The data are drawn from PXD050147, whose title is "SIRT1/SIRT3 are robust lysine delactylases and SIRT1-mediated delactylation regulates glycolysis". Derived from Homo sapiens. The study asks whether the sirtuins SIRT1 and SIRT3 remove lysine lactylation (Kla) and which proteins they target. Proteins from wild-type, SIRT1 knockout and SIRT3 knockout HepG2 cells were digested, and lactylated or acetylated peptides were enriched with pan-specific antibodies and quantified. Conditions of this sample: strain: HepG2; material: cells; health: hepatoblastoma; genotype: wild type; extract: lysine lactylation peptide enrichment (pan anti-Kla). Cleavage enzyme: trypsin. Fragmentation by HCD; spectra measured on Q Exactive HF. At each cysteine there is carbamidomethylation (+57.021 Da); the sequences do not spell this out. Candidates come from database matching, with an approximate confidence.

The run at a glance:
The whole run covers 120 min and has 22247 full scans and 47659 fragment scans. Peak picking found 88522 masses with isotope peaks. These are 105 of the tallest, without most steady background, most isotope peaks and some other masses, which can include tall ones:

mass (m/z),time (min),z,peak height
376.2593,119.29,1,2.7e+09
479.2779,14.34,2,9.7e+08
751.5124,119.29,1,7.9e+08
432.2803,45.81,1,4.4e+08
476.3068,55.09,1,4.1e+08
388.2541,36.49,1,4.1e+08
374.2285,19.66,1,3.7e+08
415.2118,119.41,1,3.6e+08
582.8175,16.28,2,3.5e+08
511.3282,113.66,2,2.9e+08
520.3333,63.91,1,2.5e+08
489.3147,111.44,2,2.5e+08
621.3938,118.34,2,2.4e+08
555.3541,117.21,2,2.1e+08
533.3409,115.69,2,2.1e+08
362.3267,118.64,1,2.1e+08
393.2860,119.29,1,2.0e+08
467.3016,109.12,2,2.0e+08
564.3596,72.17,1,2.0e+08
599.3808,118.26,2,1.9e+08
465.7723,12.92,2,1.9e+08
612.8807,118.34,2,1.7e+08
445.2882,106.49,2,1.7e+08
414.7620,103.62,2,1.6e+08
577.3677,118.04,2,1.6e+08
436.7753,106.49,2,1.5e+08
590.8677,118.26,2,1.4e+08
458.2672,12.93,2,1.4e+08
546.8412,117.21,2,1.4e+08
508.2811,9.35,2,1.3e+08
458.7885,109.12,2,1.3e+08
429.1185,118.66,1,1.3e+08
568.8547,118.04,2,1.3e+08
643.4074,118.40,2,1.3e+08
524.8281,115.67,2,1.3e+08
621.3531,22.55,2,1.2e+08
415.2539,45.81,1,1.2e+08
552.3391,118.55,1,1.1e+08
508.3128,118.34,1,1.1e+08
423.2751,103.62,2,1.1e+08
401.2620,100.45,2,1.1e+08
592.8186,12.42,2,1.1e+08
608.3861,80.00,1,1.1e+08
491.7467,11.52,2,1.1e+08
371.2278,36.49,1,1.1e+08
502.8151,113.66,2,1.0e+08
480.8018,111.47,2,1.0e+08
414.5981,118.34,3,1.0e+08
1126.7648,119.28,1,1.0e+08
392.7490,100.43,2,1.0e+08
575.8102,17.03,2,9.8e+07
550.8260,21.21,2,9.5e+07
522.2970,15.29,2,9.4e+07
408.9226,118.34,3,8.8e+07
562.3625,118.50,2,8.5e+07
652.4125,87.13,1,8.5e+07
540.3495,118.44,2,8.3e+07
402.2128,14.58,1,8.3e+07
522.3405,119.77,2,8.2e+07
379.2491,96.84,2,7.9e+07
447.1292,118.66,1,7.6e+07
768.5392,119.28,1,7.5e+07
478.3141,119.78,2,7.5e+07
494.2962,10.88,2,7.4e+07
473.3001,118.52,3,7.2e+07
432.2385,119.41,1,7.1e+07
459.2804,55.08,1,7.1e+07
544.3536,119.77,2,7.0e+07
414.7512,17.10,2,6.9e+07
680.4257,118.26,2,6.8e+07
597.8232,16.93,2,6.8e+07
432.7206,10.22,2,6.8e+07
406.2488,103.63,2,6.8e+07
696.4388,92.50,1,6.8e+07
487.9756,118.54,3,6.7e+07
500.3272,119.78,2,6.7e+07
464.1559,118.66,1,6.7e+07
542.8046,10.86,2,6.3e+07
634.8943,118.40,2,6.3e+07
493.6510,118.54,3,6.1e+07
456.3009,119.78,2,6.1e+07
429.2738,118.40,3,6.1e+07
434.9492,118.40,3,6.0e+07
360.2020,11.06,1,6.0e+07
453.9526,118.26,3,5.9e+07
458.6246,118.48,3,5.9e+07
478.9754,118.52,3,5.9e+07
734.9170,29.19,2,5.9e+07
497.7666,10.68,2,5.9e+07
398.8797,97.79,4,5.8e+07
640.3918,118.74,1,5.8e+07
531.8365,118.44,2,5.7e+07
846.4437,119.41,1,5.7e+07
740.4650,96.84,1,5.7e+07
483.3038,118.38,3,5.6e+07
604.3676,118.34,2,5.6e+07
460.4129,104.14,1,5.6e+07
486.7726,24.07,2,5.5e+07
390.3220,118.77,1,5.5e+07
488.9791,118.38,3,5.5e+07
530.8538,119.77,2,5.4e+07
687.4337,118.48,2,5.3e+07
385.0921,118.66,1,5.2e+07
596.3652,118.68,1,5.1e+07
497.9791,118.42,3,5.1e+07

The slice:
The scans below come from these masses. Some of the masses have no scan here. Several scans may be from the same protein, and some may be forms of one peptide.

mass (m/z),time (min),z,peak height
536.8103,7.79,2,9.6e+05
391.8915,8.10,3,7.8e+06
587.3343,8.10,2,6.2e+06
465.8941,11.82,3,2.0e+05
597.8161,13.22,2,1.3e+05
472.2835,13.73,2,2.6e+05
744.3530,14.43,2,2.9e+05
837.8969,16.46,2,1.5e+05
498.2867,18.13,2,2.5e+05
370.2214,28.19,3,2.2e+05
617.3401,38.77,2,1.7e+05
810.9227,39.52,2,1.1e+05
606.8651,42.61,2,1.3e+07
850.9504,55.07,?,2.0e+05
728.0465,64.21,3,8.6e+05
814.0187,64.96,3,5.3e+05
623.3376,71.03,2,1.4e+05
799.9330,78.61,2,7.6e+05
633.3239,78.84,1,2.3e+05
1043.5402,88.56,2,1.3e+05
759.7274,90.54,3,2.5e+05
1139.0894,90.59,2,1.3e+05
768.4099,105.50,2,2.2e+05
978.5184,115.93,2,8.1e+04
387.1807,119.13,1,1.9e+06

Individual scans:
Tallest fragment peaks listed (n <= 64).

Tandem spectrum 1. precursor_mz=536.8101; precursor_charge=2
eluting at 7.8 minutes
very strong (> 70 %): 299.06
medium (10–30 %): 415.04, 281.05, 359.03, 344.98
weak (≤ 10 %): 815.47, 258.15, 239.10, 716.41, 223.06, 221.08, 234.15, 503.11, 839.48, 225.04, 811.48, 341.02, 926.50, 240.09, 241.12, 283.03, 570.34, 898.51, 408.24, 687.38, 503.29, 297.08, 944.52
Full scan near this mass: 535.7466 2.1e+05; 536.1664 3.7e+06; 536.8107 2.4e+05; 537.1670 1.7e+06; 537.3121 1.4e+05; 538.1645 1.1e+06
Peak assignments: y2+ +SK = 234.15; y5+ +PTA = 503.29; y7+ +GR = 716.41; y8+ +V = 815.47; y8++ = 408.24; b2+ +GK[Lactyl] = 258.15; b5+ +VGR = 570.34; b8+ +PTA = 839.48; b9+ +S = 926.50; b2-NH3+ = 241.12; a8+ = 811.48; a9+ = 898.51
Assignment: GK[Lactyl]VGRPTASK 35%

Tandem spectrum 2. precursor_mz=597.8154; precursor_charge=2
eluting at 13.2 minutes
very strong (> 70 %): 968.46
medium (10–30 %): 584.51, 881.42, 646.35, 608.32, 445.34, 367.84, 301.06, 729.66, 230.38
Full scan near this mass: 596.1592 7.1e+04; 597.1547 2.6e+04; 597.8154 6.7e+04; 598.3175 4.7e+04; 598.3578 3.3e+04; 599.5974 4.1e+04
Peak assignments: y5+ = 608.32; y8+ +GSE = 881.42; y9+ +S = 968.46
Assignment: LLSGSESSSK[Lactyl]K 35%; LLSGSESSSKK[Lactyl] 5%
Localization is not certain.

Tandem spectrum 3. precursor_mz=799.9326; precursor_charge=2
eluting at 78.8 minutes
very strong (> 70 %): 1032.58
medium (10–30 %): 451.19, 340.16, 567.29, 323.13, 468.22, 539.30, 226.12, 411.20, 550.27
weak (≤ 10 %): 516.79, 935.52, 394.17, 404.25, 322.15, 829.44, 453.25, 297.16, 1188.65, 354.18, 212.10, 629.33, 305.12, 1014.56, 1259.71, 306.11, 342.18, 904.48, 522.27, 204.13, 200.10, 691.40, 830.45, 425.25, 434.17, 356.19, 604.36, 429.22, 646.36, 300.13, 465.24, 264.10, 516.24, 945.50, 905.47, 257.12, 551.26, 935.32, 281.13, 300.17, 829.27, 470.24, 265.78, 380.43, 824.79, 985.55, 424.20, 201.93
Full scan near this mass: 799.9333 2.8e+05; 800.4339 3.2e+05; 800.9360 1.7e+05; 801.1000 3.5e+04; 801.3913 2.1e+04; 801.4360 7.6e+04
Peak assignments: y2+ +GK = 204.13; y3+ +K[Lactyl] = 404.25; y5+ +SL = 604.36; y6+ +S = 691.40; y8+ +PF = 935.52; y9+ +P = 1032.58; y9++ = 516.79; y11+ +GV = 1188.65; y12+ +A = 1259.71; b2+ +NP = 212.10; b3+ +Q = 340.16; b4+ +A = 411.20; b5+ +G = 468.22; b6+ +V = 567.29; y9-H2O+ = 1014.56; b3-H2O+ = 322.15; b3-NH3+ = 323.13; b4-NH3+ = 394.17; b5-NH3+ = 451.19; b6-NH3+ = 550.27; a6+ = 539.30; int(QA) = 200.10; int(PQ) = 226.12; int(QAG) = 257.12; int(PQA) = 297.16; int(PPF) = 342.18; int(PQAG) = 354.18; int(QAGV) = 356.19; int(PPFS) = 429.22; int(PQAGV) = 453.25; int(PPFSS) = 516.24; int(PPFSSL) = 629.33
Assignment: NPQAGVPPFSSLK[Lactyl]GK 90%

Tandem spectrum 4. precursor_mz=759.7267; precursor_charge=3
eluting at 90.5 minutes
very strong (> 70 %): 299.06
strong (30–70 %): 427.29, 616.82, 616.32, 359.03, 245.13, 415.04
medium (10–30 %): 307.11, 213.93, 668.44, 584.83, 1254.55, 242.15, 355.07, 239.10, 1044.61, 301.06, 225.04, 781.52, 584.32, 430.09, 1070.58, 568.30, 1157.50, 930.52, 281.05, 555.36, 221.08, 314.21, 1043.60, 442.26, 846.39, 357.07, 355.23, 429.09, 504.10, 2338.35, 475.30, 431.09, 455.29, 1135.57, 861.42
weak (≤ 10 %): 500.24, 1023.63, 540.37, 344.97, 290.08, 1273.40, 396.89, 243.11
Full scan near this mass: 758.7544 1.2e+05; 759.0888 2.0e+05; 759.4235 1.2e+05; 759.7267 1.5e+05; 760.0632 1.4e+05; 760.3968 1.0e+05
Peak assignments: y2+ +CQ = 307.11; y12+ = 1157.50; y13+ +P = 1254.55; b3+ +LLK[Lactyl] = 427.29; b4+ +L = 540.37; b5+ +Q = 668.44; b6+ +L = 781.52; b7++ +Q = 455.29; b8+ +N = 1023.63; y2-NH3+ = 290.08; int(LQL) = 355.23; int(K[Lactyl]LQ) = 442.26
Assignment: LLK[Lactyl]LQLQNPPAIHGSGSGSCQ 40%

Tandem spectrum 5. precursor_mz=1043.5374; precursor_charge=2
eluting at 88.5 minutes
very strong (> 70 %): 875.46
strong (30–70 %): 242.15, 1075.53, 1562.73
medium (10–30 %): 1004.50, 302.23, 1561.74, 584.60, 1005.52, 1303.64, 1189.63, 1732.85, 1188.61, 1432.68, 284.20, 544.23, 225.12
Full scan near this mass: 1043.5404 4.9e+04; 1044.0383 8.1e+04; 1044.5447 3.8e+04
Peak assignments: y7+ = 875.46; y8+ +E = 1004.50; y9+ +A = 1075.53; y10+ +L = 1188.61; y11+ +D = 1303.64; y12+ +E = 1432.68; y13+ +E = 1561.74; b2+ +LQ = 242.15; b2-NH3+ = 225.12; int(LGI) = 284.20
Assignment: LQLGIEEDLAEPSK[Lactyl]SQTR 40%

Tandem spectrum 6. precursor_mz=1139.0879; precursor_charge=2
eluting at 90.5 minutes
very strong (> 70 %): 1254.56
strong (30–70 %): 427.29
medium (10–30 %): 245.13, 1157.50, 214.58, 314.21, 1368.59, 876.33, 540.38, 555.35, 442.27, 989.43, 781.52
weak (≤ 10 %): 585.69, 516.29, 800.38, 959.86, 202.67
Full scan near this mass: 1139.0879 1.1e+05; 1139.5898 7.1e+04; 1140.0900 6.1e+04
Peak assignments: y9+ = 876.33; y10+ +I = 989.43; y12+ +PA = 1157.50; y13+ +P = 1254.56; y14+ +N = 1368.59; b3+ +LLK[Lactyl] = 427.29; b4+ +L = 540.38; b6+ +QL = 781.52; int(LK[Lactyl]) = 314.21; int(K[Lactyl]LQ) = 442.27; int(PPAIH) = 516.29; int(LK[Lactyl]LQ) = 555.35
Assignment: LLK[Lactyl]LQLQNPPAIHGSGSGSCQ 40%

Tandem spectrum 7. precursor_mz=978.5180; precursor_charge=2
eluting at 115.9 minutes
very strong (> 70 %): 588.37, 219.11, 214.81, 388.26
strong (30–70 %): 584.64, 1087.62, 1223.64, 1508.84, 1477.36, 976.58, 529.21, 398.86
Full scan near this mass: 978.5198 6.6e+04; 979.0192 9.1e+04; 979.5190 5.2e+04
Peak assignments: y3+ +LQK = 388.26; y4+ +K[Lactyl] = 588.37; y7+ +QFL = 976.58; y12+ = 1508.84; b2+ +FA = 219.11; y8-NH3+ = 1087.62
Assignment: FANDGSFLQQFLK[Lactyl]LQK 40%

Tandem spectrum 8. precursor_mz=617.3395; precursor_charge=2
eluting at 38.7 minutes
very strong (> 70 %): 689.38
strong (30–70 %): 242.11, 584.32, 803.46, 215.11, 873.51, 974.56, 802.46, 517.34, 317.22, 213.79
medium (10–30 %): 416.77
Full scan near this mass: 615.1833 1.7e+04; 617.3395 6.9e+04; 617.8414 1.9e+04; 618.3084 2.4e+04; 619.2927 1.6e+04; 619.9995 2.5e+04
Peak assignments: y3+ +GLK = 317.22; y4+ +K[Lactyl] = 517.34; y6+ +GD = 689.38; y7+ +L = 802.46; y8+ +A = 873.51; y9+ +T = 974.56; b3-H2O+ = 242.11
Assignment: TSATALGDK[Lactyl]GLK 85%

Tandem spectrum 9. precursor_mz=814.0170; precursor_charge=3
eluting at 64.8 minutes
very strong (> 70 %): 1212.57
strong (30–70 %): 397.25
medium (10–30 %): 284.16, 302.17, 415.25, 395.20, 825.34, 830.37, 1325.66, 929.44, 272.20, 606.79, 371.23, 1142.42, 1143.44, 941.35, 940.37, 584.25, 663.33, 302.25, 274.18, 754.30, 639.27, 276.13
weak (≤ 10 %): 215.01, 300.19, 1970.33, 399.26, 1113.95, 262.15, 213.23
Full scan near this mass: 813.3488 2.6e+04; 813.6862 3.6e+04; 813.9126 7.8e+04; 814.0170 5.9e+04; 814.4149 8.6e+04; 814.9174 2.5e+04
Peak assignments: y3+ +YGR = 395.20; y5+ +ED = 639.27; y6+ +D = 754.30; y7+ +A = 825.34; y8+ +D = 940.37; y10+ +SD = 1142.42; b2+ +K[Lactyl]V = 300.19; b3+ +V = 399.26; a2+ = 272.20
Assignment: K[Lactyl]VVDYSQFQESDDADEDYGR at M+2 40%

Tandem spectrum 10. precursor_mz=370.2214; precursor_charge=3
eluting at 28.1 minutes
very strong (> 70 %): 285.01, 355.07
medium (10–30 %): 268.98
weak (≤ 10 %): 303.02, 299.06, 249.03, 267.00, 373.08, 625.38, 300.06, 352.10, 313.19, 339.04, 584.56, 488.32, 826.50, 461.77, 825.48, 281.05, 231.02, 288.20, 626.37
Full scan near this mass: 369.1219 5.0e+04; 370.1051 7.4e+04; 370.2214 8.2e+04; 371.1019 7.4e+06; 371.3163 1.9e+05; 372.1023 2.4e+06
Peak assignments: y2+ +LR = 288.20; y3+ +K[Lactyl] = 488.32; y4+ +H = 625.38; y4++ = 313.19; y6+ +SI = 825.48; y7++ +P = 461.77
Assignment: VSPSIHK[Lactyl]LR 40%

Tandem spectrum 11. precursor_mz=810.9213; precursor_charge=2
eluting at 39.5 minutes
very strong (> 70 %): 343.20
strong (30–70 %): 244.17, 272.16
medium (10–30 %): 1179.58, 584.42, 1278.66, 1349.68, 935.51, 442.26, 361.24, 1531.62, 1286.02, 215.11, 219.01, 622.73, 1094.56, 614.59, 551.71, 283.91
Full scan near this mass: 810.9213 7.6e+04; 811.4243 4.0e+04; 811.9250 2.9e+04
Peak assignments: y3+ +TIK = 361.24; y9+ = 935.51; y11+ +ED = 1179.58; y13+ +AV = 1349.68; b2+ +K[Lactyl]A = 272.16; b3+ +A = 343.20; b4+ +V = 442.26; a2+ = 244.17
Assignment: K[Lactyl]AAVEDSGTTVETIK 40%

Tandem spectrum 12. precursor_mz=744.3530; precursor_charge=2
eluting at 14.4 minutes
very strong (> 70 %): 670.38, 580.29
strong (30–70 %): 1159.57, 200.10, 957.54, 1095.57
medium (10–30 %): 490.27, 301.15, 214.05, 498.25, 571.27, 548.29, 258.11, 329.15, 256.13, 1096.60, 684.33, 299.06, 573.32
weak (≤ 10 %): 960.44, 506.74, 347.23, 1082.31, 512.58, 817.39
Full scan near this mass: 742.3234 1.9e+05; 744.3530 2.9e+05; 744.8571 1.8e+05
Peak assignments: y2+ +K[Lactyl]K = 347.23; y4+ +PE = 573.32; y5+ +P = 670.38; y10+ = 1159.57; y10++ = 580.29; b3+ +AAG = 200.10; b4+ +E = 329.15; y10-CH4SO+ = 1095.57; a4+ = 301.15; int(PGT) = 256.13; int(AGE) = 258.11
Assignment: AAGEPGTSM[Oxidation]PPEK[Lactyl]K 35%

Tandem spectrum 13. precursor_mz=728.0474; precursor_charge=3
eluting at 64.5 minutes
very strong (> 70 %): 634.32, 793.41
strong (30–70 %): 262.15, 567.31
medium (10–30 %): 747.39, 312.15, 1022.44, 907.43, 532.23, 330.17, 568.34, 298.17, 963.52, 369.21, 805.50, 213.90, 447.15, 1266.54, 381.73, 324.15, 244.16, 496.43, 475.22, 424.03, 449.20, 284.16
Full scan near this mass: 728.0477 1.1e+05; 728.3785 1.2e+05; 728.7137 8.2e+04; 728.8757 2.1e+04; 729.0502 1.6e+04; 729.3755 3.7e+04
Peak assignments: y2+ +SR = 262.15; y6+ = 634.32; y7+ +I = 747.39; y8+ +C = 907.43; y9+ +D = 1022.44; b5+ = 568.34; b7++ +PP = 381.73; int(PK[Lactyl]) = 298.17; int(LTD-H2O) = 312.15; int(LTD) = 330.17; int(PK[Lactyl]A) = 369.21
Assignment: AKPK[Lactyl]APPPSLTDCIGTVDSR 20%; AK[Lactyl]PKAPPPSLTDCIGTVDSR 15%
Localization is not certain.

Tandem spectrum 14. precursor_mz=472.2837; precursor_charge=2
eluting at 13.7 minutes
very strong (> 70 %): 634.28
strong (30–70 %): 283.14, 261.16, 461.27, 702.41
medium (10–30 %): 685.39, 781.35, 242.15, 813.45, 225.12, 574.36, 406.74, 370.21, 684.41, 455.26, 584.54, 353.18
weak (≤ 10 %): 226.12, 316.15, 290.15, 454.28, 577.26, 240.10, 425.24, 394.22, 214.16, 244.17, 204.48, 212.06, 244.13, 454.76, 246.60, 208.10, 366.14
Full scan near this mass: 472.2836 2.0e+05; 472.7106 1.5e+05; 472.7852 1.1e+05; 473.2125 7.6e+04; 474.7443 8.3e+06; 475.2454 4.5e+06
Peak assignments: y2+ +NK = 261.16; y3+ +K[Lactyl] = 461.27; y4+ +L = 574.36; y5+ +Q = 702.41; b2+ +LQ = 242.15; b3+ +Q = 370.21; y2-NH3+ = 244.13; y5-NH3+ = 685.39; y6-NH3+ = 813.45; b2-NH3+ = 225.12; b3-NH3+ = 353.18; a2+ = 214.16
Assignment: LQQLK[Lactyl]NK 90%

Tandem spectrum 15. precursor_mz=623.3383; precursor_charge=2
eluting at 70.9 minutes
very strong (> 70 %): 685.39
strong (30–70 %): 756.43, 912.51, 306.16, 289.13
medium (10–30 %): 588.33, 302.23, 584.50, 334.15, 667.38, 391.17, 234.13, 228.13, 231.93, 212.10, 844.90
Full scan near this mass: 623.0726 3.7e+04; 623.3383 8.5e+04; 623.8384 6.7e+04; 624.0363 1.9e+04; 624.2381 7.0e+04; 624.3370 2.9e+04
Peak assignments: y5+ = 588.33; y6+ +P = 685.39; y7+ +A = 756.43; y9+ +GV = 912.51; b2+ +WF = 334.15; b3+ +G = 391.17; y6-H2O+ = 667.38; a2+ = 306.16; int(GVA) = 228.13
Assignment: WFGVAPPK[Lactyl]SGK 85%

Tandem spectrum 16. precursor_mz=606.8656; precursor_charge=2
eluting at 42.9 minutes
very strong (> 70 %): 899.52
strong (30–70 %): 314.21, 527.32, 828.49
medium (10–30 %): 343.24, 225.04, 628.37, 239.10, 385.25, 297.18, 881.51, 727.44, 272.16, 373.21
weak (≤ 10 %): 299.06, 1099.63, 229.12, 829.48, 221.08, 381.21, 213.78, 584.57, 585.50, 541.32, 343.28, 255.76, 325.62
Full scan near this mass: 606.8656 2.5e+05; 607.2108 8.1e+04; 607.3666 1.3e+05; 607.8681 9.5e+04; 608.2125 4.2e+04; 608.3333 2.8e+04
Peak assignments: y3+ +PVK = 343.24; y5+ +PS = 527.32; y6+ +T = 628.37; y7+ +V = 727.44; y8+ +T = 828.49; y9+ +A = 899.52; y10+ +K[Lactyl] = 1099.63; b2+ +LK[Lactyl] = 314.21; b3+ +A = 385.25; y9-H2O+ = 881.51; y10-H2O++ = 541.32; b2-NH3+ = 297.18; int(K[Lactyl]A) = 272.16; int(K[Lactyl]AT) = 373.21; int(PSPV) = 381.21
Assignment: LK[Lactyl]ATVTPSPVK 90%

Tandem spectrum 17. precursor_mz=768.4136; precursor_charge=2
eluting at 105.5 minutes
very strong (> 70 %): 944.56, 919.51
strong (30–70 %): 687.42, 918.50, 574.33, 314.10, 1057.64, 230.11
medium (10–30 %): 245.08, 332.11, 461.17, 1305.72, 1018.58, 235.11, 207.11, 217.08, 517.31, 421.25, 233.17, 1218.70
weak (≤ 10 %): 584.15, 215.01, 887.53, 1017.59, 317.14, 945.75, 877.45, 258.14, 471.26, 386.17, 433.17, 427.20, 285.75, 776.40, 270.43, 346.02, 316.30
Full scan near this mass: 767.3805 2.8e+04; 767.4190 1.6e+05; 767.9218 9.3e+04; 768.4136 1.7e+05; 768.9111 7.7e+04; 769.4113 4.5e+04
Peak assignments: y5+ = 517.31; y6+ +G = 574.33; y7+ +L = 687.42; y8+ +K[Lactyl] = 887.53; y9+ +G = 944.56; y10+ +L = 1057.64; b2+ +DE = 245.08; b3+ +S = 332.11; b3-H2O+ = 314.10; b4-H2O+ = 461.17; a2+ = 217.08; int(SF-CO) = 207.11; int(SF) = 235.11; int(GK[Lactyl]) = 258.14
Assignment: DESFLGK[Lactyl]LGGTLAR 90%

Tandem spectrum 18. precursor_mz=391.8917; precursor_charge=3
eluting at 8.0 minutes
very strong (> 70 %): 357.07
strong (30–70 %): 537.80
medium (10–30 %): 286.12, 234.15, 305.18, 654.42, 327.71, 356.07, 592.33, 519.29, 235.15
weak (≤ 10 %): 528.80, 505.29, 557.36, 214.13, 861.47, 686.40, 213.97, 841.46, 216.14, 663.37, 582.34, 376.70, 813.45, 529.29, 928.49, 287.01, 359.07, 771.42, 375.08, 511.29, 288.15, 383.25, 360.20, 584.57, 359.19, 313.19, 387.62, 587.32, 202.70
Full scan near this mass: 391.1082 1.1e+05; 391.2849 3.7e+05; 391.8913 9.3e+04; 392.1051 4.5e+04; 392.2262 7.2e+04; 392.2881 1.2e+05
Peak assignments: y2+ +SK = 234.15; y3+ +A = 305.18; y4+ +K[Lactyl] = 505.29; y5+ +S = 592.33; y6+ +A = 663.37; y8+ +PT = 861.47; y10++ +GR = 537.80; b5+ = 511.29; b6+ +A = 582.34; y2-H2O+ = 216.14; y3-NH3+ = 288.15; y10-H2O++ = 528.80; y10-NH3++ = 529.29; int(ASK[Lactyl]) = 359.19
Assignment: VGRPTASK[Lactyl]ASK 90%

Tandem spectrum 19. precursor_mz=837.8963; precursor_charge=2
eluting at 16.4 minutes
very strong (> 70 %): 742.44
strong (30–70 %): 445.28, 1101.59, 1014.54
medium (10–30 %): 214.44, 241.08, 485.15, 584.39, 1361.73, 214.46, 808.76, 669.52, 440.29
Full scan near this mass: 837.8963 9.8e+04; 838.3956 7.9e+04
Peak assignments: y4+ = 445.28; y6+ +PK[Lactyl] = 742.44; y9+ +GSQ = 1014.54; y10+ +S = 1101.59; b2-H2O+ = 241.08; b4-H2O+ = 485.15
Assignment: EEEDASGSQPK[Lactyl]GLQK 40%

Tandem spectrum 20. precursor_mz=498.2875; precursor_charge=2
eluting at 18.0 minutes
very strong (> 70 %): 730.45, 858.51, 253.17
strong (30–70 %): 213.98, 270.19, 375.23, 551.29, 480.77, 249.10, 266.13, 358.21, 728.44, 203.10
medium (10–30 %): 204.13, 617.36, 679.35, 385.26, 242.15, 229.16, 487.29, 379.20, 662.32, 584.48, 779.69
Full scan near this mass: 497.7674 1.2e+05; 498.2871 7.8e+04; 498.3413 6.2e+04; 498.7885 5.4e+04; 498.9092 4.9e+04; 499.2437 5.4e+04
Peak assignments: y2+ +K[Lactyl]R = 375.23; y4+ +LE = 617.36; y5+ +L = 730.45; y6+ +Q = 858.51; b2+ +HQ = 266.13; b3+ +L = 379.20; y2-NH3+ = 358.21; b2-NH3+ = 249.10; int(QL) = 242.15
Assignment: HQLLEK[Lactyl]R 75%

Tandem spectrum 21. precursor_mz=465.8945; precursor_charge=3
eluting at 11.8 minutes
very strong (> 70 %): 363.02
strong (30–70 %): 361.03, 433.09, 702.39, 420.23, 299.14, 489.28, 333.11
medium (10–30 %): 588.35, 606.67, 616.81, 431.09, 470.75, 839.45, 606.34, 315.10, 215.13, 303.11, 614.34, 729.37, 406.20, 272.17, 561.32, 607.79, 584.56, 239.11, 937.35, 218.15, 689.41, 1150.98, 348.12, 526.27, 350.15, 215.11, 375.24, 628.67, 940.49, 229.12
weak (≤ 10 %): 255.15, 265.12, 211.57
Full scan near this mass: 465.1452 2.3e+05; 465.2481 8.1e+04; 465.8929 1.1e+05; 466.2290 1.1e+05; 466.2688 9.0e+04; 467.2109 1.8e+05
Peak assignments: y3+ +K[Lactyl]NR = 489.28; y4+ +V = 588.35; y5+ +N = 702.39; y6+ +H = 839.45; y6++ = 420.23; y7+ +T = 940.49; y7++ = 470.75; y9++ +YE = 616.81; y8-H2O++ = 526.27; y9-H2O++ = 607.79; a2+ = 299.14
Assignment: YYETHNVK[Lactyl]NR 85%

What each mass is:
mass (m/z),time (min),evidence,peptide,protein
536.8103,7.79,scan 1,GK[Lactyl]VGRPTASK (only a guess),"NUCKS1, if the peptide is right"
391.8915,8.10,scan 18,VGRPTASK[Lactyl]ASK,NUCKS1
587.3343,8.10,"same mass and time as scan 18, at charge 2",VGRPTASK[Lactyl]ASK,NUCKS1
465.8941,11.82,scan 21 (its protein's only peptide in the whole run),YYETHNVK[Lactyl]NR,GNL2 (rests on one peptide)
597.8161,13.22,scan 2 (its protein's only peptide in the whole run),LLSGSESSSK[Lactyl]K (only a guess),"FAM133B, if the peptide is right (rests on one peptide)"
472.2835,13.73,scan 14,LQQLK[Lactyl]NK,HDAC4
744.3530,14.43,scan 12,AAGEPGTSM[Oxidation]PPEK[Lactyl]K (only a guess),"RNF20, if the peptide is right"
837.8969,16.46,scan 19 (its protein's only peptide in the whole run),EEEDASGSQPK[Lactyl]GLQK (only a guess),"ORC3, if the peptide is right (rests on one peptide)"
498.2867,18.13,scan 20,HQLLEK[Lactyl]R (uncertain),"BCL9L, if the peptide is right"
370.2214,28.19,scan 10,VSPSIHK[Lactyl]LR (only a guess),"HDAC4, if the peptide is right"
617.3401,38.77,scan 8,TSATALGDK[Lactyl]GLK,ELOA
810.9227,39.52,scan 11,K[Lactyl]AAVEDSGTTVETIK (only a guess),"RNF20, if the peptide is right"
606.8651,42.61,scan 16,LK[Lactyl]ATVTPSPVK,NUCKS1
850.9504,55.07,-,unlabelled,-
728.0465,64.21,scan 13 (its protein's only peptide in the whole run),AKPK[Lactyl]APPPSLTDCIGTVDSR (only a guess),"CHMP5, if the peptide is right (rests on one peptide)"
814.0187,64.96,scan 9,K[Lactyl]VVDYSQFQESDDADEDYGR at M+2 (only a guess),"NUCKS1, if the peptide is right"
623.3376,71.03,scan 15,WFGVAPPK[Lactyl]SGK,SUGP1
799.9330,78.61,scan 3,NPQAGVPPFSSLK[Lactyl]GK,BCL9L
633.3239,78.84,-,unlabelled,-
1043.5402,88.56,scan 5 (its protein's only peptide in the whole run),LQLGIEEDLAEPSK[Lactyl]SQTR (only a guess),"USP48, if the peptide is right (rests on one peptide)"
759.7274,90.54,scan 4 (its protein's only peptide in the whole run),LLK[Lactyl]LQLQNPPAIHGSGSGSCQ (only a guess),"DSN1, if the peptide is right (rests on one peptide)"
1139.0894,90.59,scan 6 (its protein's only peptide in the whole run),LLK[Lactyl]LQLQNPPAIHGSGSGSCQ (only a guess),"DSN1, if the peptide is right (rests on one peptide)"
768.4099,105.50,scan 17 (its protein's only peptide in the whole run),DESFLGK[Lactyl]LGGTLAR,PARVB (rests on one peptide)
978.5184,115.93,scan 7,FANDGSFLQQFLK[Lactyl]LQK (only a guess),"SUGP1, if the peptide is right"
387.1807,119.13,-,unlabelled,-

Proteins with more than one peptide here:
- Scans 16 and 18: 2 peptides of Nuclear ubiquitous casein and cyclin-dependent kinase substrate 1 (NUCKS1, Q9H1E3). These scans cover residues 174-184 and 189-199 of its 243 residues. Scans 1 and 9 may belong here too.